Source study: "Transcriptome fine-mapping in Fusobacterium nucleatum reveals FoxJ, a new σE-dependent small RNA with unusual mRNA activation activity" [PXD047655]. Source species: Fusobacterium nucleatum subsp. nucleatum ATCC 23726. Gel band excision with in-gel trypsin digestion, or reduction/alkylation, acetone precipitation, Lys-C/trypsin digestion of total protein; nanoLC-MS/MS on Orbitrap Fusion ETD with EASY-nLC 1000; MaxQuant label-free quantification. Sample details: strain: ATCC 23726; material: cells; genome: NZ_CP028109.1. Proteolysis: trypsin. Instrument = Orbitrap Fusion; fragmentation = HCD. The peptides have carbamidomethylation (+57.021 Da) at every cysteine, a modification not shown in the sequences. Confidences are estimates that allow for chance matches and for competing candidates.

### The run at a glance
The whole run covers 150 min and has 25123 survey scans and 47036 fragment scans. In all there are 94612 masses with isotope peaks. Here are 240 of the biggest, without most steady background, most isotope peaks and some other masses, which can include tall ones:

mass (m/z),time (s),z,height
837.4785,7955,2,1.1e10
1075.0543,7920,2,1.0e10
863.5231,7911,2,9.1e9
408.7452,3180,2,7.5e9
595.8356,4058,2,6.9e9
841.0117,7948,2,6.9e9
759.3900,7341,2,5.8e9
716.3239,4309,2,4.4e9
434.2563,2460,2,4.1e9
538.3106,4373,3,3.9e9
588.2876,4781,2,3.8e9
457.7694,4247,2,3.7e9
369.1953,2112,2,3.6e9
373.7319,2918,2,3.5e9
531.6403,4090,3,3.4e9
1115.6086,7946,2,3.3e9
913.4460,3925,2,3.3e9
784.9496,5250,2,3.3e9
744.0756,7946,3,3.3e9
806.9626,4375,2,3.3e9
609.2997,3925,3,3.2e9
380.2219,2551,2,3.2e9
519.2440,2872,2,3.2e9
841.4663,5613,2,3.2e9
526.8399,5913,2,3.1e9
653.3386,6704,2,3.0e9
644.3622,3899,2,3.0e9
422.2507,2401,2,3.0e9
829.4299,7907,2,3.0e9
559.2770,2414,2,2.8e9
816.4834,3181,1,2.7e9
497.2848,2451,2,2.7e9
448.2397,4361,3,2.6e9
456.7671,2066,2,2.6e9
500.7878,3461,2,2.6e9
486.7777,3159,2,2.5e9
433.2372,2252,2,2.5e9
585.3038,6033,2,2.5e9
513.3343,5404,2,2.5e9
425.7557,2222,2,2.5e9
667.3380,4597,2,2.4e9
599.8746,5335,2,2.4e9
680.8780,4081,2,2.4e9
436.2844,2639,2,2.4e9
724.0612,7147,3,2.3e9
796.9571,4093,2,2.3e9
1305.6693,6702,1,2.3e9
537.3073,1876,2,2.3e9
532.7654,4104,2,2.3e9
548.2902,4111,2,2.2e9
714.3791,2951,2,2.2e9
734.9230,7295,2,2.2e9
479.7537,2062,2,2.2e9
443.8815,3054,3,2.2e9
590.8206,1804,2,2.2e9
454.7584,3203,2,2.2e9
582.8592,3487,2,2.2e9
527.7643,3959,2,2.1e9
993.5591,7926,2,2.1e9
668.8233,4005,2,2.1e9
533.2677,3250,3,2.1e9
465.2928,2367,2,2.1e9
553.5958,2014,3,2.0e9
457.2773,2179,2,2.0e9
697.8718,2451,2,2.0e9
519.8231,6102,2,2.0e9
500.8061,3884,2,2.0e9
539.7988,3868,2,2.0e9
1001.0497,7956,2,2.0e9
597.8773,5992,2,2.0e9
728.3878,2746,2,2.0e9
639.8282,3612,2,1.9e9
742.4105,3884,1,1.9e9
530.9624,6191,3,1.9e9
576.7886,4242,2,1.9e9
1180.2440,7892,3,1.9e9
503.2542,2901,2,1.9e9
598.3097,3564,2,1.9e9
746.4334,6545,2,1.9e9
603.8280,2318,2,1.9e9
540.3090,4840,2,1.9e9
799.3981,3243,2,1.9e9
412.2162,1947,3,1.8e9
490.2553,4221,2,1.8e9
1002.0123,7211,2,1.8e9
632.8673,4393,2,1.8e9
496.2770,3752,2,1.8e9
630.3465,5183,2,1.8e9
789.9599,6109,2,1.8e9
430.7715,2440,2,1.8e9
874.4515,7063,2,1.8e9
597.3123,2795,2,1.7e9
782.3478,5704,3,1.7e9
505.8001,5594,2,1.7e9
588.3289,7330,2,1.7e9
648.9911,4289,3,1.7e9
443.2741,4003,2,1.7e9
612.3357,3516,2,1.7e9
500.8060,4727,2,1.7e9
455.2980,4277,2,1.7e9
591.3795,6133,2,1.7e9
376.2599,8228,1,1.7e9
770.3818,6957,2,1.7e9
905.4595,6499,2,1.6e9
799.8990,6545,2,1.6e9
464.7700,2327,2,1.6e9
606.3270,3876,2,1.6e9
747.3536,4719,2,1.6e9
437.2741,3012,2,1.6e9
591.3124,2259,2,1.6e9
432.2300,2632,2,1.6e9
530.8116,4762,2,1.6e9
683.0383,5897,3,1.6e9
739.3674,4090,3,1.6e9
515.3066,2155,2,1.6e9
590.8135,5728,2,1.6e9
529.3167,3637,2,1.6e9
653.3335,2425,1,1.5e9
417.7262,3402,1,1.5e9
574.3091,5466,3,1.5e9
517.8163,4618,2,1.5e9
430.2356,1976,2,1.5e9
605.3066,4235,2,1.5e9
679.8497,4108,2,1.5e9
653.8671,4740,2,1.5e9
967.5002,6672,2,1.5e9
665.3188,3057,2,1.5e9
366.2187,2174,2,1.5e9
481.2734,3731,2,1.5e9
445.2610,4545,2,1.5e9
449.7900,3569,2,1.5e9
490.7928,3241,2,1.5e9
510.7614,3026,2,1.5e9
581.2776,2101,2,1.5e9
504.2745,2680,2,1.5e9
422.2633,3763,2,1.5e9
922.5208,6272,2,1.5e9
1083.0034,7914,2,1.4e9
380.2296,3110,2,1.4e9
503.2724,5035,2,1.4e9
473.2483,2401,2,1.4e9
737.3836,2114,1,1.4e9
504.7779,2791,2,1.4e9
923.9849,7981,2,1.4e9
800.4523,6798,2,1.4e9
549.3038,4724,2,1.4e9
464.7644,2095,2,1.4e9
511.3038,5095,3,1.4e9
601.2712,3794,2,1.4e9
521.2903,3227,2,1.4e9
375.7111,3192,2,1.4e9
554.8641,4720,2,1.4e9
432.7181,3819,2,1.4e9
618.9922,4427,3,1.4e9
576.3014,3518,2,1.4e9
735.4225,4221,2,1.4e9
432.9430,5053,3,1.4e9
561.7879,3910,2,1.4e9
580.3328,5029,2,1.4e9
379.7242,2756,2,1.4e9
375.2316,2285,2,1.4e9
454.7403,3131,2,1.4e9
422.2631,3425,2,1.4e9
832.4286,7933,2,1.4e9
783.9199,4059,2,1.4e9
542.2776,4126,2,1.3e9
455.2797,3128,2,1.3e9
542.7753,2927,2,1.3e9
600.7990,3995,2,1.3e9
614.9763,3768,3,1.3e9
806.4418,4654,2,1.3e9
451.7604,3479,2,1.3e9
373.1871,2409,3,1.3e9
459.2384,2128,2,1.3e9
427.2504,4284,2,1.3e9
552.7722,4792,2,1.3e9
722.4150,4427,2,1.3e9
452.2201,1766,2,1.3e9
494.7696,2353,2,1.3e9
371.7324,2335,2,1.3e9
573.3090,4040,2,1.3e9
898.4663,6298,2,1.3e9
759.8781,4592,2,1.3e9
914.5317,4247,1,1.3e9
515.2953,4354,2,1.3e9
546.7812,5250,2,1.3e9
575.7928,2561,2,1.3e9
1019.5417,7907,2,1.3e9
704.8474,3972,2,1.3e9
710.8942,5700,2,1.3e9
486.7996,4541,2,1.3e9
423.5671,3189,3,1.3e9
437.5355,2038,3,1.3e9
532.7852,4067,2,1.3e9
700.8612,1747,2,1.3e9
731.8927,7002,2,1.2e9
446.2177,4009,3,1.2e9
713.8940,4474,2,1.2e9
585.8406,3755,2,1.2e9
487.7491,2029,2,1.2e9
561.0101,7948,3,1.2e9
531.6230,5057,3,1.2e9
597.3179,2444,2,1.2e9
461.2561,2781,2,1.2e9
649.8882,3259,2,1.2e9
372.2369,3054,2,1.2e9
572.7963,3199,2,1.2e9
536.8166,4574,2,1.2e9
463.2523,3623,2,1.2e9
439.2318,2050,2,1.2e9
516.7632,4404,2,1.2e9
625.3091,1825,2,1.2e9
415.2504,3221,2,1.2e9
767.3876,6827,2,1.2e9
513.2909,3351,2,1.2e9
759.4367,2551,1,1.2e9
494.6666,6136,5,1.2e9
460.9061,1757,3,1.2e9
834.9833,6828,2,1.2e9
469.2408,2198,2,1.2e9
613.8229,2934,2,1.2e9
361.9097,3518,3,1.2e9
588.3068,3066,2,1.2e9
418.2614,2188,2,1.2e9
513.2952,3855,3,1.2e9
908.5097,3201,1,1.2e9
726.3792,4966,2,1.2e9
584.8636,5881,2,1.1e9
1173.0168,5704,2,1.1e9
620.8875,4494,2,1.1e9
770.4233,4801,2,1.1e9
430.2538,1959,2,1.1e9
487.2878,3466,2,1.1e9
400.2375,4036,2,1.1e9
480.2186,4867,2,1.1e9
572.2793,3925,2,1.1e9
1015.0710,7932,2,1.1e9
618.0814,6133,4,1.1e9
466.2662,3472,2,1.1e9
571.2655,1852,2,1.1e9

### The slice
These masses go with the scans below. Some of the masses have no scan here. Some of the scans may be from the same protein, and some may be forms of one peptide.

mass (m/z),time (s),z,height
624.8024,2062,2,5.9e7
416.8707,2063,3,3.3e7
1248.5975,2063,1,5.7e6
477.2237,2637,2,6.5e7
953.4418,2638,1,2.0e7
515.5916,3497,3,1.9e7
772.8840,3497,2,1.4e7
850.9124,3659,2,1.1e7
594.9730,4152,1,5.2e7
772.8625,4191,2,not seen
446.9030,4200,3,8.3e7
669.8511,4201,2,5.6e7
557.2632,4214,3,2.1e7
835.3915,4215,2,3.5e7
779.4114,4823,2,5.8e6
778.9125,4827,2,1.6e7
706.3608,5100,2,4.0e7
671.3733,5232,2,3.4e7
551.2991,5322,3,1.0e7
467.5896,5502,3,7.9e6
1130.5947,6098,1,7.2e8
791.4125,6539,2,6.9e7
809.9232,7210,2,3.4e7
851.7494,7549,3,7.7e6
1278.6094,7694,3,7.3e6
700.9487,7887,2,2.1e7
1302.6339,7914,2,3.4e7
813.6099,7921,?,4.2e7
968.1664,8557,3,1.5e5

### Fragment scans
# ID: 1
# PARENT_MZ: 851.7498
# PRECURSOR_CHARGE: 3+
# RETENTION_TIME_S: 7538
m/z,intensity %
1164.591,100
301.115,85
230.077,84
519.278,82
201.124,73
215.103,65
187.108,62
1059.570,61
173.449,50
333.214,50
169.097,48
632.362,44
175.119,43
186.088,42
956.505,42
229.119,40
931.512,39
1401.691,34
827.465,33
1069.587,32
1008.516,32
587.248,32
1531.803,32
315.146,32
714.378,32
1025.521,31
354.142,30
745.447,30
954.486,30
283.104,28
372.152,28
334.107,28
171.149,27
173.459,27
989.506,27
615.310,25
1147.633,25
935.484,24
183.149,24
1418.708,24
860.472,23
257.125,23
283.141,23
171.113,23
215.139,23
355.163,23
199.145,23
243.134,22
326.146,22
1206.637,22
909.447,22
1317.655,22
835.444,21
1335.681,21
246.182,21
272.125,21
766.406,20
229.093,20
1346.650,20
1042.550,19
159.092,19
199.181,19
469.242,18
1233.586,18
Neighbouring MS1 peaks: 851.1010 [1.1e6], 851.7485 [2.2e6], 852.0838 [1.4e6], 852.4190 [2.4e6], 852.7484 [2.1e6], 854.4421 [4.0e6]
Possible sequences: no reliable match

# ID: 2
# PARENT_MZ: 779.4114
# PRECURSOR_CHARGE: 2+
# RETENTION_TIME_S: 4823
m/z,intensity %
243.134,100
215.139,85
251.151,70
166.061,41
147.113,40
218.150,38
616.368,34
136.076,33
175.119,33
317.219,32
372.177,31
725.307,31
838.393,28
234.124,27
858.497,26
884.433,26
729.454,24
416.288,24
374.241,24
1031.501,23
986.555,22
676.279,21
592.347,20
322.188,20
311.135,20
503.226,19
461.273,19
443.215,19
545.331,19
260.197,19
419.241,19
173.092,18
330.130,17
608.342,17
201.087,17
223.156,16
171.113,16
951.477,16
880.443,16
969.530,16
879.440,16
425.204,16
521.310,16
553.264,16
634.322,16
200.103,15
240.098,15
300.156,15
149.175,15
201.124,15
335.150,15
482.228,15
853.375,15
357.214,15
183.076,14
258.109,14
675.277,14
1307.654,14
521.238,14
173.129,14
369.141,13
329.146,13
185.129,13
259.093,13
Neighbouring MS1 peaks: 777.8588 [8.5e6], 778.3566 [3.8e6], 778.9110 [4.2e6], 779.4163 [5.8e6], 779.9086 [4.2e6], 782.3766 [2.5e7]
Possible sequences:
#1 LEEAQQELAEVVAK picked at isotope +1, probability 98%
From: Formimidoylglutamase (hutG, Q8RFN0)
Fragment annotation: 147.11 is y1+, 201.12 is y2-NH3+, 215.14 is a2+, 218.15 is y2+, 243.13 is b2+, 300.16 is internal-AEV, 311.14 is internal-EAQ-H2O, 317.22 is y3+, 329.15 is internal-EAQ, 330.13 is internal-EEA, 372.18 is b3+, 416.29 is y4+, 425.20 is b4-H2O+, 443.22 is b4+, 545.33 is y5+, 553.26 is b5-H2O+, 616.37 is y6+, 729.45 is y7+, 858.50 is y8+, 969.53 is y9-NH3+, 986.56 is y9+

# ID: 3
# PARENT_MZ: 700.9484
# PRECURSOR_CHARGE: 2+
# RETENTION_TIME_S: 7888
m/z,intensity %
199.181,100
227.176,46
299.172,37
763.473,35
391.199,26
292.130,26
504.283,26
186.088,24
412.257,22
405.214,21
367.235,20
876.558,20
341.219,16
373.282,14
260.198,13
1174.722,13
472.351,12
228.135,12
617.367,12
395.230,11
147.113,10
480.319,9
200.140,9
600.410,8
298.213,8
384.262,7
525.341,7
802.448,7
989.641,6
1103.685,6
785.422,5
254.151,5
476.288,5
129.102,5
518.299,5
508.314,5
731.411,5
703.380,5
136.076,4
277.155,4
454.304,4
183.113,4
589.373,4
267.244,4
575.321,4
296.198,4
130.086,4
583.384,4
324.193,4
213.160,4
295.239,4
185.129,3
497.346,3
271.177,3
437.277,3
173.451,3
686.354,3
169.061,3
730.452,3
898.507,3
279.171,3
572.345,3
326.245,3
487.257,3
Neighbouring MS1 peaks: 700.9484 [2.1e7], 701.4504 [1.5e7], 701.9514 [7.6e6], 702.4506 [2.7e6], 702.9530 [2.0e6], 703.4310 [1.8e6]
Possible sequences:
#1 LIANLIYQVILK, probability 99%
From: Formimidoylglutamase (hutG, Q8RFN0)
Fragment annotation: 129.10 is y1-H2O+, 130.09 is y1-NH3+, 136.08 is immonium Y, 147.11 is y1+, 185.13 is internal-IA, 186.09 is internal-AN, 199.18 is a2+, 200.14 is internal-NL-CO, 213.16 is internal-VI, 227.18 is b2+, 228.14 is internal-NL, 260.20 is y2+, 277.16 is internal-IY, 292.13 is internal-YQ, 298.21 is b3+, 299.17 is internal-IAN, 326.25 is internal-VIL, 341.22 is internal-NLI, 373.28 is y3+, 384.26 is a4+, 391.20 is internal-YQV, 395.23 is b4-NH3+, 405.21 is internal-IYQ, 412.26 is b4+, 454.30 is internal-QVIL, 472.35 is y4+, 497.35 is a5+, 504.28 is internal-NLIY, 508.31 is b5-NH3+, 518.30 is internal-LIYQ, 525.34 is b5+, 583.38 is y5-NH3+, 600.41 is y5+, 763.47 is y6+, 876.56 is y7+, 989.64 is y8+, 1103.69 is y9+, 1174.72 is y10+

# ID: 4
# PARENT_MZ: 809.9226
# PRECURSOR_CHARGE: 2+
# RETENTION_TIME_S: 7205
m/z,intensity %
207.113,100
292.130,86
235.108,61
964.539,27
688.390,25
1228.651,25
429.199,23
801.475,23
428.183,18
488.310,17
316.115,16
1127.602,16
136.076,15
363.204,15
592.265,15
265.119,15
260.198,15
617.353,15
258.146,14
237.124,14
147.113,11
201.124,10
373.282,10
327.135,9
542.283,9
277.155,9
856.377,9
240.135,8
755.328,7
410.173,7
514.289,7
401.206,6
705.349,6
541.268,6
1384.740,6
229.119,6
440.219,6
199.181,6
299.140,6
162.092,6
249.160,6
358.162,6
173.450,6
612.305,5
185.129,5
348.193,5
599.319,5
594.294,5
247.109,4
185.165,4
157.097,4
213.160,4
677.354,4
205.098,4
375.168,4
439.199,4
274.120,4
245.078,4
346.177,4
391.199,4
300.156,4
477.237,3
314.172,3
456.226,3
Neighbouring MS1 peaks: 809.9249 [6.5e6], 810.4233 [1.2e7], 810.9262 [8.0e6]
Possible sequences:
#1 SFGVTYYLAEDILK, probability 99%
From: Formimidoylglutamase (hutG, Q8RFN0)
Fragment annotation: 136.08 is immonium Y, 147.11 is y1+, 157.10 is internal-GV, 185.13 is internal-LA, 201.12 is internal-VT, 205.10 is internal-FG, 207.11 is a2+, 229.12 is internal-DI, 235.11 is b2+, 237.12 is internal-TY-CO, 240.14 is internal-GVT-H2O, 245.08 is internal-ED, 247.11 is internal-TY-H2O, 249.16 is internal-YL-CO, 258.15 is internal-GVT, 260.20 is y2+, 265.12 is internal-TY, 274.12 is b3-H2O+, 277.16 is internal-YL, 292.13 is b3+, 299.14 is internal-YY-CO, 314.17 is internal-LAE, 316.12 is internal-AED, 327.14 is internal-YY, 348.19 is internal-YLA, 358.16 is internal-EDI, 363.20 is a4+, 373.28 is y3+, 391.20 is b4+, 410.17 is internal-TYY-H2O, 428.18 is internal-TYY, 429.20 is internal-LAED, 440.22 is internal-YYL, 477.24 is internal-YLAE, 488.31 is y4+, 541.27 is internal-TYYL, 617.35 is y5+, 688.39 is y6+, 801.48 is y7+, 964.54 is y8+, 1127.60 is y9+, 1228.65 is y10+, 1384.74 is y12+

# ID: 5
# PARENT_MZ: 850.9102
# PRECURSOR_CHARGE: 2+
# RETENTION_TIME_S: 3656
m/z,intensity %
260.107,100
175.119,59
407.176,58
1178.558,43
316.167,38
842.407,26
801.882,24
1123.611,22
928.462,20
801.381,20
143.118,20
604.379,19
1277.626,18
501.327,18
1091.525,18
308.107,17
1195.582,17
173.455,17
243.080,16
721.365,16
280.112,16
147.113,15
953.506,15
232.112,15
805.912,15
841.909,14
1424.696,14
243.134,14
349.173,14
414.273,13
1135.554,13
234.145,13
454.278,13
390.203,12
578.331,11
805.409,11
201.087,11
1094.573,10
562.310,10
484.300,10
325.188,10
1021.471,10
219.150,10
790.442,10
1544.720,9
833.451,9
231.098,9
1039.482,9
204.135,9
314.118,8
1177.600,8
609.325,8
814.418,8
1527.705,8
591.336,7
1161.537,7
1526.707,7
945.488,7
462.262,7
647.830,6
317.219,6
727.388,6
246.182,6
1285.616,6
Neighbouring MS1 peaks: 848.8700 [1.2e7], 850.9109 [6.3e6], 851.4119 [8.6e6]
Possible sequences:
#1 VCFVSYNSNEGIRR, probability 99%
From: Formimidoylglutamase (hutG, Q8RFN0)
Fragment annotation: 175.12 is y1+, 232.11 is a2+, 260.11 is b2+, 280.11 is internal-CF-CO, 308.11 is internal-CF, 407.18 is b3+, 484.30 is y4-NH3+, 501.33 is y4+, 647.83 is y11++, 721.37 is y12++, 727.39 is y6-NH3+, 801.38 is y13++, 801.88 is y13++ isotope, 814.42 is y7-NH3+, 841.91 is p-H2O++, 842.41 is p-NH3++, 928.46 is y8-NH3+, 945.49 is y8+, 1091.53 is y9-NH3+, 1178.56 is y10-NH3+, 1195.58 is y10+, 1277.63 is y11-NH3+, 1424.70 is y12-NH3+, 1526.71 is b13+, 1527.71 is b13+ isotope

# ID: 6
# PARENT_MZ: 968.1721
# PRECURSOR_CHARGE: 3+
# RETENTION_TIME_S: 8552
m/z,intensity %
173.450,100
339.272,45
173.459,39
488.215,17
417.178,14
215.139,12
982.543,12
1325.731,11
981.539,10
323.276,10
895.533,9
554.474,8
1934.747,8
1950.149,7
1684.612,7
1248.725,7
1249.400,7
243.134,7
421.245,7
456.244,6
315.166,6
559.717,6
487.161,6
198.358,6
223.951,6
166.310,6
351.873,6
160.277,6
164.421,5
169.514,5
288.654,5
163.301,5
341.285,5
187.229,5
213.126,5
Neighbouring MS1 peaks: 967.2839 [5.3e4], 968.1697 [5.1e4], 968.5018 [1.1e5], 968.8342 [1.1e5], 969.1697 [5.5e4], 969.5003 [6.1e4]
Possible sequences: no confident match

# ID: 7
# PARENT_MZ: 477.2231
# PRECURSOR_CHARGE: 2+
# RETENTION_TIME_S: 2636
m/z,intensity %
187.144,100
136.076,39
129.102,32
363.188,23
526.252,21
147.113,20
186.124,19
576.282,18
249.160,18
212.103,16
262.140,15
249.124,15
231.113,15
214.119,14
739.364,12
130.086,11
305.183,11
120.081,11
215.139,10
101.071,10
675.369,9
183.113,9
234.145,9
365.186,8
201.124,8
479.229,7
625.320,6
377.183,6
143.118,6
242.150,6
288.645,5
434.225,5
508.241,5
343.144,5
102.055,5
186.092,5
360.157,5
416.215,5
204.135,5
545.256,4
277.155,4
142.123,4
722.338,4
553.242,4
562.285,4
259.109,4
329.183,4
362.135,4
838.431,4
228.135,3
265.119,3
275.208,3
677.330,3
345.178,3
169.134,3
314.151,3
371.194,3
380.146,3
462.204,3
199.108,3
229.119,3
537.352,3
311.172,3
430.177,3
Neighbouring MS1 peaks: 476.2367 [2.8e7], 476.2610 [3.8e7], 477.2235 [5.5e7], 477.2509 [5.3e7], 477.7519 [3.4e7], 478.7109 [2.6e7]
Possible sequences:
#1 EFTPNMSK, probability 99%
From: a variant or close relative of Glycerol kinase (glpK, Q8RHZ9)
Fragment annotation: 102.06 is a1+, 120.08 is immonium F, 129.10 is y1-H2O+, 130.09 is y1-NH3+, 147.11 is y1+, 231.11 is y4-H2O++, 234.15 is y2+, 249.12 is a2+, 259.11 is b2-H2O+, 288.65 is y5++, 343.14 is internal-PNM, 360.16 is b3-H2O+, 365.19 is y3+, 430.18 is internal-PNMS, 462.20 is y4-NH3+, 479.23 is y4+, 576.28 is y5+, 677.33 is y6+
Likely interfering peptide: TLNVYTDK, 2+, precursor 477.25. Ions: 215.14 is b2+, 262.14 is y2+, 329.18 is b3+, 363.19 is y3+, 526.25 is y4+, 625.32 is y5+, 739.36 is y6+

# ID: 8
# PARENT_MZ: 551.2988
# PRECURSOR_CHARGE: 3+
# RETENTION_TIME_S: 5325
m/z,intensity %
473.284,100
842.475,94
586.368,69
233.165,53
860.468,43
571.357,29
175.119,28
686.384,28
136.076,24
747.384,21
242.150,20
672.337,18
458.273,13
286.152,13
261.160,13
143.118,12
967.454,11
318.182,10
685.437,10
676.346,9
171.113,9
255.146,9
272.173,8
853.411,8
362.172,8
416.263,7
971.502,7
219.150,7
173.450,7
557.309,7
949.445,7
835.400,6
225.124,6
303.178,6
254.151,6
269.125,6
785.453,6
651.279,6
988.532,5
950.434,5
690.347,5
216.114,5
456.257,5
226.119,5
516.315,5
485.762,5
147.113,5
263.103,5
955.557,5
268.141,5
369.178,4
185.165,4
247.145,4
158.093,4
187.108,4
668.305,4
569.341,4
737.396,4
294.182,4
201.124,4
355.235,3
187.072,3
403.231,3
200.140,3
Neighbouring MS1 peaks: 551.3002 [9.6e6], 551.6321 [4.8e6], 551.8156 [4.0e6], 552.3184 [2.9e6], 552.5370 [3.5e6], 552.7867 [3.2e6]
Possible sequences:
#1 EGIKFDYNVIGIQR, probability 99%
From: Formimidoylglutamase (hutG, Q8RFN0)
Fragment annotation: 136.08 is immonium Y, 143.12 is internal-GI-CO, 158.09 is y1-NH3+, 171.11 is internal-GI, 175.12 is y1+, 187.07 is b2+, 263.10 is internal-FD, 286.15 is y2-NH3+, 303.18 is y2+, 416.26 is y3+, 456.26 is y4-NH3+, 473.28 is y4+, 557.31 is b5-H2O+, 569.34 is y5-NH3+, 586.37 is y5+, 672.34 is b6-H2O+, 685.44 is y6+, 690.35 is b6+, 835.40 is b7-H2O+, 853.41 is b7+, 949.45 is b8-H2O+, 950.43 is b8-NH3+, 967.45 is b8+
Likely interfering peptide: IQLACLIDR, 2+, precursor 551.31. Ions: 242.15 is b2+, 355.24 is b3+, 403.23 is y3+, 516.32 is y4+, 676.35 is y5+, 747.38 is y6+, 860.47 is y7+, 988.53 is y8+

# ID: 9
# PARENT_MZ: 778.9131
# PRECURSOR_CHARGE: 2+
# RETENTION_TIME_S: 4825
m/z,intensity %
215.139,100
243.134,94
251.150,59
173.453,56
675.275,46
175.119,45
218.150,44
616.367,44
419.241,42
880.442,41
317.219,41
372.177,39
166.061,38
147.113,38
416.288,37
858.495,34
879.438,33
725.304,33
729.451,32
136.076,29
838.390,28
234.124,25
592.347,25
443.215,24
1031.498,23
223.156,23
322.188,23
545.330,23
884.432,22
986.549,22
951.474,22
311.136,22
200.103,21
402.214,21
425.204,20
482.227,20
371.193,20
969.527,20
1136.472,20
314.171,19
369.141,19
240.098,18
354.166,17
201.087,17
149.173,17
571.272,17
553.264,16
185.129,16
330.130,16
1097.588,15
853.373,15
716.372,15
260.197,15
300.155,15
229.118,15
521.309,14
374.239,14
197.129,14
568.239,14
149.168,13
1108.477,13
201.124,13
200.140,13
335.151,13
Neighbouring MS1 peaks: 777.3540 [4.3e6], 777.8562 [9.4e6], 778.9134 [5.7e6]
Possible sequences:
#1 LEEAQQELAEVVAK, probability 99%
From: Formimidoylglutamase (hutG, Q8RFN0)
Fragment annotation: 147.11 is y1+, 200.14 is y2-H2O+, 201.12 is y2-NH3+, 215.14 is a2+, 218.15 is y2+, 243.13 is b2+, 300.16 is internal-AEV, 314.17 is internal-ELA, 317.22 is y3+, 330.13 is internal-EEA, 354.17 is b3-H2O+, 371.19 is internal-QEL, 372.18 is b3+, 416.29 is y4+, 425.20 is b4-H2O+, 443.22 is b4+, 545.33 is y5+, 553.26 is b5-H2O+, 571.27 is b5+, 616.37 is y6+, 729.45 is y7+, 858.50 is y8+, 969.53 is y9-NH3+, 986.55 is y9+, 1097.59 is y10-NH3+

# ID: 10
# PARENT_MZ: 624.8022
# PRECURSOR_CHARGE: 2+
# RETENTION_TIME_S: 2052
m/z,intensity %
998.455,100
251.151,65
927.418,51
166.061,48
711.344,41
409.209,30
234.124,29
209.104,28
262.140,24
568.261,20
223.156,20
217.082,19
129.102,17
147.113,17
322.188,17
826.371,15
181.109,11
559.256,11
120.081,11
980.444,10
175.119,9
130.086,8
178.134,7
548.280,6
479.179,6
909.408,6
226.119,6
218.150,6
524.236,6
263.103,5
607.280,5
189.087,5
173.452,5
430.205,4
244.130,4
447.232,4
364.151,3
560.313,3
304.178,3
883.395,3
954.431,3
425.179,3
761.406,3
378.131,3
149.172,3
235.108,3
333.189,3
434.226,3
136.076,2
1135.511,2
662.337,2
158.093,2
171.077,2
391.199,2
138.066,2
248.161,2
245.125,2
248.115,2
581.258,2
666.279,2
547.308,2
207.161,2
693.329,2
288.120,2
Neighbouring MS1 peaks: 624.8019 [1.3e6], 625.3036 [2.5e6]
Possible sequences:
#1 IHATDYTNASR, probability 99%
From: Glycerol kinase (glpK, Q8RHZ9)
Fragment annotation: 136.08 is immonium Y, 158.09 is y1-NH3+, 175.12 is y1+, 181.11 is internal-HA-CO, 189.09 is internal-TD-CO, 209.10 is internal-HA, 217.08 is internal-TD, 223.16 is a2+, 245.13 is y2-NH3+, 251.15 is b2+, 288.12 is internal-ATD, 304.18 is b3-H2O+, 322.19 is b3+, 333.19 is y3+, 425.18 is internal-HATD, 430.21 is y4-NH3+, 447.23 is y4+, 548.28 is y5+, 559.26 is y10-H2O++, 568.26 is y10++, 693.33 is y6-H2O+, 711.34 is y6+, 826.37 is y7+, 909.41 is y8-H2O+, 927.42 is y8+, 980.44 is y9-H2O+, 998.46 is y9+, 1135.51 is y10+

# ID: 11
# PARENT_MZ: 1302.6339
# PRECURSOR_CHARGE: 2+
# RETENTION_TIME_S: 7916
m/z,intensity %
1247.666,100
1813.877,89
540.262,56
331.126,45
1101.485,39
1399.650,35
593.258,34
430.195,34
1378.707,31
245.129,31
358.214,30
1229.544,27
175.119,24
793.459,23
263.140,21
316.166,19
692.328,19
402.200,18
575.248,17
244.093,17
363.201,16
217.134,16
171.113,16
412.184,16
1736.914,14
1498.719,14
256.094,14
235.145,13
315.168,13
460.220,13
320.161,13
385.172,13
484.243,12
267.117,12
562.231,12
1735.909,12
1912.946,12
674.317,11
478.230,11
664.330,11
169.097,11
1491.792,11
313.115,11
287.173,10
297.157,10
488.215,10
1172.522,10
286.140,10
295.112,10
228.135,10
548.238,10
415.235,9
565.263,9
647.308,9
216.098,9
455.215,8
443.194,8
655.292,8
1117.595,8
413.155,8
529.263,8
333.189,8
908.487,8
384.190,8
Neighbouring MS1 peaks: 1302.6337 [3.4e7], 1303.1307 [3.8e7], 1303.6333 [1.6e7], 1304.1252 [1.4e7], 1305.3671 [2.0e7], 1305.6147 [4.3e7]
Possible sequences:
#1 DSAGVYVVPAFVGLGAPYWDMYAR, probability 99%
From: Glycerol kinase (glpK, Q8RHZ9)
Fragment annotation: 169.10 is internal-PA, 171.11 is internal-GL, 175.12 is y1+, 216.10 is internal-SAG, 228.14 is internal-AGV, 235.15 is internal-VY-CO, 256.09 is b3-H2O+, 263.14 is internal-VY, 267.12 is internal-MY-CO, 295.11 is internal-MY, 313.12 is b4-H2O+, 315.17 is internal-SAGV, 316.17 is internal-PAF, 320.16 is internal-GVY, 331.13 is b4+, 402.20 is a5+, 412.18 is b5-H2O+, 415.24 is internal-VPAF, 430.20 is b5+, 540.26 is y4+, 562.23 is internal-PYWD, 565.26 is a6+, 575.25 is b6-H2O+, 593.26 is b6+, 655.29 is y5+, 664.33 is a7+, 674.32 is b7-H2O+, 692.33 is b7+, 1101.49 is y8+, 1172.52 is y9+, 1229.54 is y10+, 1399.65 is y12+, 1498.72 is y13+, 1813.88 is y16+, 1912.95 is y17+

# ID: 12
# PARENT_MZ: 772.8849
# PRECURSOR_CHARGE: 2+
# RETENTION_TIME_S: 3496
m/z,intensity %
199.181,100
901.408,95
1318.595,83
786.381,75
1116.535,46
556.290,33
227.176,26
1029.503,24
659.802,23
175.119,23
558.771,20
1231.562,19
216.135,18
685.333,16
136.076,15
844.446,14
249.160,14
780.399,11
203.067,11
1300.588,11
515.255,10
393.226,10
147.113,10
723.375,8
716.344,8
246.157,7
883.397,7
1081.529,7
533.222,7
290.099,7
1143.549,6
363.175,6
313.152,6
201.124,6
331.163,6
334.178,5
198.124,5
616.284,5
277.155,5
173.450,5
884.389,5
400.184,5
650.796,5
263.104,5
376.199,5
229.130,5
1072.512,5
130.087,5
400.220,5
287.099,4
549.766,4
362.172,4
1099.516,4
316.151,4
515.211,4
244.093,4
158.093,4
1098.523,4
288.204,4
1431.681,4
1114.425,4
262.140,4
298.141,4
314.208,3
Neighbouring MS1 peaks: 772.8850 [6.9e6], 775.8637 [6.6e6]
Possible sequences:
#1 LISDSKDTEYFAR, probability 99%
From: Glycerol kinase (glpK, Q8RHZ9)
Fragment annotation: 136.08 is immonium Y, 158.09 is y1-NH3+, 175.12 is y1+, 198.12 is internal-SK-H2O, 199.18 is a2+, 201.12 is internal-IS, 203.07 is internal-SD, 216.14 is internal-SK, 227.18 is b2+, 229.13 is y2-NH3+, 246.16 is y2+, 290.10 is internal-SDS, 298.14 is internal-ISD-H2O, 313.15 is internal-DSK-H2O, 314.21 is b3+, 316.15 is internal-ISD, 331.16 is internal-DSK, 376.20 is y3-NH3+, 393.23 is y3+, 515.26 is y8++, 549.77 is y9-H2O++, 556.29 is y4+, 558.77 is y9++, 616.28 is y10++, 650.80 is y11-H2O++, 659.80 is y11++, 685.33 is y5+, 716.34 is y12++, 786.38 is y6+, 883.40 is y7-H2O+, 884.39 is y7-NH3+, 901.41 is y7+, 1029.50 is y8+, 1098.52 is y9-H2O+, 1099.52 is y9-NH3+, 1116.54 is y9+, 1231.56 is y10+, 1300.59 is y11-H2O+, 1318.60 is y11+, 1431.68 is y12+

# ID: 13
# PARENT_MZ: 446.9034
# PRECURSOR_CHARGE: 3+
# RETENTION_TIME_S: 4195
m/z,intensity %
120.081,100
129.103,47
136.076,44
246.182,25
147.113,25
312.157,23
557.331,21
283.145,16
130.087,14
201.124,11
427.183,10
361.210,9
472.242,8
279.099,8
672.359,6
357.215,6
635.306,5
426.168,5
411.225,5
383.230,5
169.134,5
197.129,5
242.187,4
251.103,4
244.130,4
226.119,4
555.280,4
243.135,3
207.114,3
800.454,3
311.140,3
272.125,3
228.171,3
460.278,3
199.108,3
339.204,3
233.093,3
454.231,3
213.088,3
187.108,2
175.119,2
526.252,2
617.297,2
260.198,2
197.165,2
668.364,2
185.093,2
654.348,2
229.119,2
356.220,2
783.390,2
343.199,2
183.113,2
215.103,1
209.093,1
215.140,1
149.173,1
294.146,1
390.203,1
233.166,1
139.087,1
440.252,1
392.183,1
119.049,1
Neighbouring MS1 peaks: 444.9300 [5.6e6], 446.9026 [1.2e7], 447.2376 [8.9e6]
Possible sequences:
#1 FYDLKDPVDVK, probability 99%
From: Formimidoylglutamase (hutG, Q8RFN0)
Fragment annotation: 120.08 is immonium F, 129.10 is y1-H2O+, 130.09 is y1-NH3+, 136.08 is immonium Y, 147.11 is y1+, 169.13 is internal-PV-CO, 185.09 is internal-DP-CO, 187.11 is internal-VD-CO, 197.13 is internal-PV, 201.12 is internal-DL-CO, 213.09 is internal-DP, 215.10 is internal-VD, 228.17 is y2-H2O+, 229.12 is internal-DL, 242.19 is internal-LK, 244.13 is internal-KD, 246.18 is y2+, 251.10 is internal-YD-CO, 279.10 is internal-YD, 283.15 is a2+, 311.14 is b2+, 312.16 is internal-DPV, 343.20 is y3-H2O+, 357.22 is internal-DLK, 361.21 is y3+, 392.18 is internal-YDL, 411.23 is internal-PVDV, 426.17 is b3+, 427.18 is internal-DPVD, 440.25 is internal-KDPV, 460.28 is y4+, 472.24 is internal-DLKD, 557.33 is y5+, 654.35 is y6-H2O+, 672.36 is y6+, 800.45 is y7+

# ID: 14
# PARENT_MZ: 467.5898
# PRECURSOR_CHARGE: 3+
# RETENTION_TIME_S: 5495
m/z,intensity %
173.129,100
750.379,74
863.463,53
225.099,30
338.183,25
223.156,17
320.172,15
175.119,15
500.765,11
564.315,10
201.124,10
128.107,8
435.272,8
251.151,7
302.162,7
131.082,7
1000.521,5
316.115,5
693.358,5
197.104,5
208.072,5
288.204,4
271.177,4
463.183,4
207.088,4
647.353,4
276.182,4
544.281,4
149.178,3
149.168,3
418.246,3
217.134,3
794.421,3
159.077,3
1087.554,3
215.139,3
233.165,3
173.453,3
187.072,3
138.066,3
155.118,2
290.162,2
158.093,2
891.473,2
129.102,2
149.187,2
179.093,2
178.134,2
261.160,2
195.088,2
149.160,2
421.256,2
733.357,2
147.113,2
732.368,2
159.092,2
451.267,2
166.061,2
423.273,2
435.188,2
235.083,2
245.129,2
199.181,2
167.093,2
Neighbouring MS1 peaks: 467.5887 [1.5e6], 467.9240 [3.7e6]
Possible sequences:
#1 SIISHIGEEFIR, probability 99%
From: Peptidyl-tRNA hydrolase (pth, Q8RIJ5)
Fragment annotation: 158.09 is y1-NH3+, 159.08 is internal-GE-CO, 173.13 is a2+, 175.12 is y1+, 187.07 is internal-GE, 197.10 is internal-SH-CO, 201.12 is b2+, 207.09 is internal-SH-H2O, 223.16 is internal-HI-CO, 225.10 is internal-SH, 233.17 is internal-FI-CO, 251.15 is internal-HI, 261.16 is internal-FI, 271.18 is y2-NH3+, 288.20 is y2+, 316.12 is internal-GEE, 320.17 is internal-ISH-H2O, 338.18 is internal-ISH, 418.25 is y3-NH3+, 435.27 is y3+, 451.27 is internal-IISH, 463.18 is internal-GEEF, 500.77 is y8++, 544.28 is y9++, 564.32 is y4+, 693.36 is y5+, 732.37 is y6-H2O+, 733.36 is y6-NH3+, 750.38 is y6+, 863.46 is y7+, 1000.52 is y8+, 1087.55 is y9+

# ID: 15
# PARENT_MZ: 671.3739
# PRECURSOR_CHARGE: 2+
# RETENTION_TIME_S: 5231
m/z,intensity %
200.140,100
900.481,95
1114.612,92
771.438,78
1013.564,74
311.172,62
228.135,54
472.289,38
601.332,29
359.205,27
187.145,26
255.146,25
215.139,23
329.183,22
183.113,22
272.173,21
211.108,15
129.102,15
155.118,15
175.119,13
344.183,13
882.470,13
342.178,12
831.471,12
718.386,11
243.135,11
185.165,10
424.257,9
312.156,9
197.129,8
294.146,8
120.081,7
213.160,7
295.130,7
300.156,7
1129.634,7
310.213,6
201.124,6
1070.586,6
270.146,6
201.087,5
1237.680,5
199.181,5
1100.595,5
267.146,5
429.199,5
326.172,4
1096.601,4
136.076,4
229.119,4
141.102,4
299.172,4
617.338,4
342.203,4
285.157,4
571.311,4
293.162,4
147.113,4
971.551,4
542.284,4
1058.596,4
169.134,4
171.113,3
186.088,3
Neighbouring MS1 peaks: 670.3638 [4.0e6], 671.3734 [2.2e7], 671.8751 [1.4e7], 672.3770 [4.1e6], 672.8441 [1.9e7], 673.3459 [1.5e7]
Possible sequences:
#1 NLTLEVAEISPR, probability 99%
From: Formimidoylglutamase (hutG, Q8RFN0)
Fragment annotation: 171.11 is internal-VA, 175.12 is y1+, 183.11 is internal-IS-H2O, 187.15 is internal-LT-CO, 197.13 is internal-LT-H2O, 200.14 is a2+, 201.09 is internal-AE, 201.12 is internal-IS, 211.11 is b2-NH3+, 215.14 is internal-LT, 228.14 is b2+, 229.12 is internal-EV, 243.14 is internal-LE, 255.15 is y2-NH3+, 272.17 is y2+, 300.16 is internal-EVA, 311.17 is b3-H2O+, 312.16 is b3-NH3+, 326.17 is internal-TLE-H2O, 329.18 is b3+, 342.18 is y3-NH3+, 342.20 is internal-LEV, 344.18 is internal-TLE, 359.21 is y3+, 424.26 is b4-H2O+, 429.20 is internal-EVAE, 472.29 is y4+, 571.31 is b5+, 601.33 is y5+, 771.44 is y7+, 882.47 is y8-H2O+, 900.48 is y8+, 1013.56 is y9+, 1070.59 is b10+, 1096.60 is y10-H2O+, 1114.61 is y10+

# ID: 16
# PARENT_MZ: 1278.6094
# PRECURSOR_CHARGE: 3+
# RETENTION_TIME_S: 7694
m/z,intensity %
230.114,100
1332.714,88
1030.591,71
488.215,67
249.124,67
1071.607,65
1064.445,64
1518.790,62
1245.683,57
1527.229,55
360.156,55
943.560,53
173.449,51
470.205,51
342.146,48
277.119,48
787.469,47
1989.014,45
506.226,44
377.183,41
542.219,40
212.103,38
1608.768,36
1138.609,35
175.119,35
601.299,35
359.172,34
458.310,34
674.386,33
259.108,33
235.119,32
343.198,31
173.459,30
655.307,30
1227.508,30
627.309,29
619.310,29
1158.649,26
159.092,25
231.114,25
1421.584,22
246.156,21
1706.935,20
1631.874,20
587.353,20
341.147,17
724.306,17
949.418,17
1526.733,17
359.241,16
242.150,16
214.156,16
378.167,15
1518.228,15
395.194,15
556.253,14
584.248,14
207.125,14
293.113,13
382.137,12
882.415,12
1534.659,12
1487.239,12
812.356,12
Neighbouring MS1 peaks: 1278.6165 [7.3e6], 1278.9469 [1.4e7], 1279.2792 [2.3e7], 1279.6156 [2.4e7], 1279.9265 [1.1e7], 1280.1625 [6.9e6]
Possible sequences:
#1 EFTQIYPNEGWVEHDPMEIWSSQSGVLSEVIAR, probability 99%
From: Glycerol kinase (glpK, Q8RHZ9)
Fragment annotation: 159.09 is immonium W, 175.12 is y1+, 212.10 is internal-PN, 214.16 is internal-QI-CO, 230.11 is internal-TQ, 242.15 is internal-QI, 246.16 is y2+, 249.12 is a2+, 259.11 is b2-H2O+, 277.12 is b2+, 341.15 is internal-PNE, 343.20 is internal-TQI, 359.17 is internal-FTQ-H2O, 359.24 is y3+, 360.16 is b3-H2O+, 377.18 is internal-FTQ, 378.17 is b3+, 382.14 is internal-EHD, 458.31 is y4+, 488.22 is b4-H2O+, 506.23 is b4+, 584.25 is internal-PNEGW, 587.35 is y5+, 601.30 is b5-H2O+, 619.31 is b5+, 674.39 is y6+, 787.47 is y7+, 943.56 is y9+, 1030.59 is y10+, 1158.65 is y11+, 1245.68 is y12+, 1332.71 is y13+, 1518.23 is y27-NH3++, 1518.79 is y14+, 1526.73 is y27++, 1527.23 is y27++ isotope, 1631.87 is y15+, 1989.01 is y18+

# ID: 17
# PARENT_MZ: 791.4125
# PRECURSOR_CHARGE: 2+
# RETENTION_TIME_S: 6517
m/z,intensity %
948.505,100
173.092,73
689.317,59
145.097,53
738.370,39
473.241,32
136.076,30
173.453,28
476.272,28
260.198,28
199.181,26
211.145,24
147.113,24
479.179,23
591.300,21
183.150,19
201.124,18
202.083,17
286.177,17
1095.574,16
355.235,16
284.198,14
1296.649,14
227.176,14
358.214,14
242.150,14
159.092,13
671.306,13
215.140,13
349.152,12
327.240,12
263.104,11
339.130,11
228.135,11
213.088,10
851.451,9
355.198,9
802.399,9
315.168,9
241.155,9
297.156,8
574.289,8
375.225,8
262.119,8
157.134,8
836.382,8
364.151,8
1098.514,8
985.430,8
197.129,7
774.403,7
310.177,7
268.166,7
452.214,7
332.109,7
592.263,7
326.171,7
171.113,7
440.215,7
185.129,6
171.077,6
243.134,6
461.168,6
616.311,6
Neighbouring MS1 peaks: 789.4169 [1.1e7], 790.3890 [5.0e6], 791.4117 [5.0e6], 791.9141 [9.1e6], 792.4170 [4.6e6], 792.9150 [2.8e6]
Possible sequences:
#1 TALSNFPIFDTDIK, probability 99%
From: Formimidoylglutamase (hutG, Q8RFN0)
Fragment annotation: 145.10 is a2+, 147.11 is y1+, 157.13 is internal-AL-CO, 173.09 is b2+, 183.15 is internal-PI-CO, 185.13 is internal-AL, 201.12 is internal-LS, 202.08 is internal-SN, 211.15 is internal-PI, 260.20 is y2+, 262.12 is internal-NF, 263.10 is internal-FD, 268.17 is b3-H2O+, 286.18 is b3+, 297.16 is internal-LSN-H2O, 315.17 is internal-LSN, 332.11 is internal-DTD, 349.15 is internal-SNF, 355.20 is b4-H2O+, 358.21 is internal-FPI, 364.15 is internal-FDT, 375.23 is y3+, 473.24 is internal-PIFD, 476.27 is y4+, 479.18 is internal-FDTD, 574.29 is internal-PIFDT, 591.30 is y5+, 616.31 is b6-H2O+, 689.32 is internal-PIFDTD, 738.37 is y6+, 851.45 is y7+, 948.51 is y8+, 1095.57 is y9+, 1296.65 is y11+

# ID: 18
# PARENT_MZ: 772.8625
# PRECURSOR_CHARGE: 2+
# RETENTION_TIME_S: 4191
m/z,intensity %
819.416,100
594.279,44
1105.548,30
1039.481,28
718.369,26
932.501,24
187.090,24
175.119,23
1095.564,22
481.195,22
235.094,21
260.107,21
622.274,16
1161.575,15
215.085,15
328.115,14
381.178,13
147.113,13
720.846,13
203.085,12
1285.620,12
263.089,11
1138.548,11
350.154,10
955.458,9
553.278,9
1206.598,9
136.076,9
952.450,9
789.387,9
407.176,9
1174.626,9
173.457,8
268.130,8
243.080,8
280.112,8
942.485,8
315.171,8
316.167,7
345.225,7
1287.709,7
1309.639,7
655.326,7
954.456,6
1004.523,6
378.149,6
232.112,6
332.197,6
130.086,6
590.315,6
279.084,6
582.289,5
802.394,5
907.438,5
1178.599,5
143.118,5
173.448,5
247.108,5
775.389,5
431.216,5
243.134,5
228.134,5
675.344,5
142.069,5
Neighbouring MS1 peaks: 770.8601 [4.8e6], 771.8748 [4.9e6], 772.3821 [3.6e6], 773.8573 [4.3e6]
Compared with scan 5, the neutral mass is about 156.10 Da lighter. Shared peaks include scan 5's b2+, b3+ and y1+. Moved by the same mass: that scan's y4+ to 345.23 (y3+ here), y8+ to 789.39 (y7+ here), y10+ to 1039.48 (y9+ here).
Possible sequences:
#1 VCFVSYNSNEGIR, probability 99%
From: Formimidoylglutamase (hutG, Q8RFN0)
Fragment annotation: 136.08 is immonium Y, 175.12 is y1+, 232.11 is a2+, 260.11 is b2+, 345.23 is y3+, 407.18 is b3+, 675.34 is y6+, 789.39 is y7+, 952.45 is y8+, 1039.48 is y9+, 1138.55 is y10+, 1285.62 is y11+

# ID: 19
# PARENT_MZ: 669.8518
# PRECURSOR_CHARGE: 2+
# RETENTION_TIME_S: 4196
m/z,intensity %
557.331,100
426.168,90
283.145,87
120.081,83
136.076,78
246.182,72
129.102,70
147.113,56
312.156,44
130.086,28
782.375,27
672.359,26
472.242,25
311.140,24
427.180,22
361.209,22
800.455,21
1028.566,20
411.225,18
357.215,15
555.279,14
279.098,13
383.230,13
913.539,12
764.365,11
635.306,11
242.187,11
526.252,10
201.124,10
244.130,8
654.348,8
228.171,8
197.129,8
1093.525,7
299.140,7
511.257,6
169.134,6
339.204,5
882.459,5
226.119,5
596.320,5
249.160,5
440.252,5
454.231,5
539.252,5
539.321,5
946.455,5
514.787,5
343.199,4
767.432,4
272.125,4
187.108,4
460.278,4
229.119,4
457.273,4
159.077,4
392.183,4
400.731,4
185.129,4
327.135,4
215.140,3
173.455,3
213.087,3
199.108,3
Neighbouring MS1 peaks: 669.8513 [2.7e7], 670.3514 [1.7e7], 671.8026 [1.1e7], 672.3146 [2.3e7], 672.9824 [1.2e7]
Same neutral mass as scan 13, in a different charge state and at about the same time. Recurring here: scan 13's b3+, y1+, y2+, y3+, y4+, y5+, y6+ and y7+.
Possible sequences:
#1 FYDLKDPVDVK, probability 99%
From: Formimidoylglutamase (hutG, Q8RFN0)
Fragment annotation: 120.08 is immonium F, 129.10 is y1-H2O+, 130.09 is y1-NH3+, 136.08 is immonium Y, 147.11 is y1+, 169.13 is internal-PV-CO, 197.13 is internal-PV, 201.12 is internal-DL-CO, 213.09 is internal-DP, 228.17 is y2-H2O+, 229.12 is internal-DL, 242.19 is internal-LK, 244.13 is internal-KD, 246.18 is y2+, 279.10 is internal-YD, 283.15 is a2+, 311.14 is b2+, 312.16 is internal-DPV, 343.20 is y3-H2O+, 357.22 is internal-DLK, 361.21 is y3+, 392.18 is internal-YDL, 400.73 is y7++, 411.23 is internal-PVDV, 426.17 is b3+, 440.25 is internal-KDPV, 457.27 is y8++, 460.28 is y4+, 472.24 is internal-DLKD, 511.26 is a4+, 514.79 is y9++, 539.25 is b4+, 539.32 is y5-H2O+, 557.33 is y5+, 596.32 is y10++, 654.35 is y6-H2O+, 672.36 is y6+, 764.37 is b6-H2O+, 782.38 is b6+, 800.46 is y7+, 913.54 is y8+, 1028.57 is y9+, 1093.53 is b9+

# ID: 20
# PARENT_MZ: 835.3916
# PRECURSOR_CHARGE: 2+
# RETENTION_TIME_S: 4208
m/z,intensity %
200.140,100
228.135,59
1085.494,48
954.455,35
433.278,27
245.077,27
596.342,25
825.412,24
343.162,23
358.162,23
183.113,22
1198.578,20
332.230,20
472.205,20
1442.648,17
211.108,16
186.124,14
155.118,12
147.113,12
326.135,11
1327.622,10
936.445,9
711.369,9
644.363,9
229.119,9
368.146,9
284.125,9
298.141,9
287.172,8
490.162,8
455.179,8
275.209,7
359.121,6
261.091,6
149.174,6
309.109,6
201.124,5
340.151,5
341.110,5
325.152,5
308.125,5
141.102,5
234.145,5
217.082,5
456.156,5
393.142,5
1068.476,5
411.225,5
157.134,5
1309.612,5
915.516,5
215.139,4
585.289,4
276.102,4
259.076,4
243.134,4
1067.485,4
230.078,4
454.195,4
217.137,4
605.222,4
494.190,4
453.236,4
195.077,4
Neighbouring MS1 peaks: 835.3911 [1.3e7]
Possible sequences:
#1 NLDELMENDYTGKK, probability 99%
From: Formimidoylglutamase (hutG, Q8RFN0)
Fragment annotation: 147.11 is y1+, 186.12 is internal-GK, 200.14 is a2+, 201.12 is internal-LD-CO, 211.11 is b2-NH3+, 215.14 is internal-EL-CO, 217.08 is internal-DE-CO, 228.14 is b2+, 229.12 is internal-LD, 230.08 is internal-ND, 243.13 is internal-EL, 245.08 is internal-DE, 261.09 is internal-ME, 275.21 is y2+, 287.17 is internal-TGK, 325.15 is b3-H2O+, 326.14 is b3-NH3+, 332.23 is y3+, 340.15 is internal-LDE-H2O, 341.11 is internal-END-H2O, 343.16 is b3+, 358.16 is internal-LDE, 359.12 is internal-END, 393.14 is internal-NDY, 433.28 is y4+, 454.20 is b4-H2O+, 455.18 is b4-NH3+, 472.21 is b4+, 490.16 is internal-MEND, 494.19 is internal-NDYT, 585.29 is b5+, 596.34 is y5+, 711.37 is y6+, 825.41 is y7+, 936.45 is y8-H2O+, 954.46 is y8+, 1067.49 is y9-H2O+, 1068.48 is y9-NH3+, 1085.49 is y9+, 1198.58 is y10+, 1309.61 is y11-H2O+, 1327.62 is y11+, 1442.65 is y12+

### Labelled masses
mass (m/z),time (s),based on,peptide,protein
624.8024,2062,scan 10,IHATDYTNASR,glpK
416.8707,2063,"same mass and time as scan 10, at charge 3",IHATDYTNASR,glpK
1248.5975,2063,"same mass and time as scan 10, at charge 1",IHATDYTNASR,glpK
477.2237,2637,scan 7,EFTPNMSK,a variant or close relative of glpK
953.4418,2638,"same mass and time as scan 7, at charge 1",EFTPNMSK,a variant or close relative of glpK
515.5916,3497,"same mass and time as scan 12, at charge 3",LISDSKDTEYFAR,glpK
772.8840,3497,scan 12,LISDSKDTEYFAR,glpK
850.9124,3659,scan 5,VCFVSYNSNEGIRR,hutG
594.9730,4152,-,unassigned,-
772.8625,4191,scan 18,VCFVSYNSNEGIR,hutG
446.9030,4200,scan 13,FYDLKDPVDVK,hutG
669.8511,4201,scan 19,FYDLKDPVDVK,hutG
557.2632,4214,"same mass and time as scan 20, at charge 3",NLDELMENDYTGKK,hutG
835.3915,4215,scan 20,NLDELMENDYTGKK,hutG
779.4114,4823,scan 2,LEEAQQELAEVVAK picked at isotope +1,hutG
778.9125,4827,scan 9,LEEAQQELAEVVAK,hutG
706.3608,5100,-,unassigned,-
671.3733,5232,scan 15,NLTLEVAEISPR,hutG
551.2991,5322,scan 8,EGIKFDYNVIGIQR,hutG
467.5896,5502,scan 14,SIISHIGEEFIR,pth
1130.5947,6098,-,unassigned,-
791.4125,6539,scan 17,TALSNFPIFDTDIK,hutG
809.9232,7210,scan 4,SFGVTYYLAEDILK,hutG
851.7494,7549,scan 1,unassigned,-
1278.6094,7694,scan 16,EFTQIYPNEGWVEHDPMEIWSSQSGVLSEVIAR,glpK
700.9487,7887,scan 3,LIANLIYQVILK,hutG
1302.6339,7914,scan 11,DSAGVYVVPAFVGLGAPYWDMYAR,glpK
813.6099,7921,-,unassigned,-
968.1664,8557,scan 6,unassigned,-

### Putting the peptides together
- Scans 2, 3, 4, 5, 8, 9, 13, 15, 17, 18, 19 and 20: 10 peptides of Formimidoylglutamase (hutG, Q8RFN0). These scans cover residues 25-52, 68-92, 96-109, 181-194, 207-220, 279-290 and 300-311 of its 318 residues.
- Scans 7, 10, 11, 12 and 16: 5 peptides of Glycerol kinase (glpK, Q8RHZ9) or of its close relatives.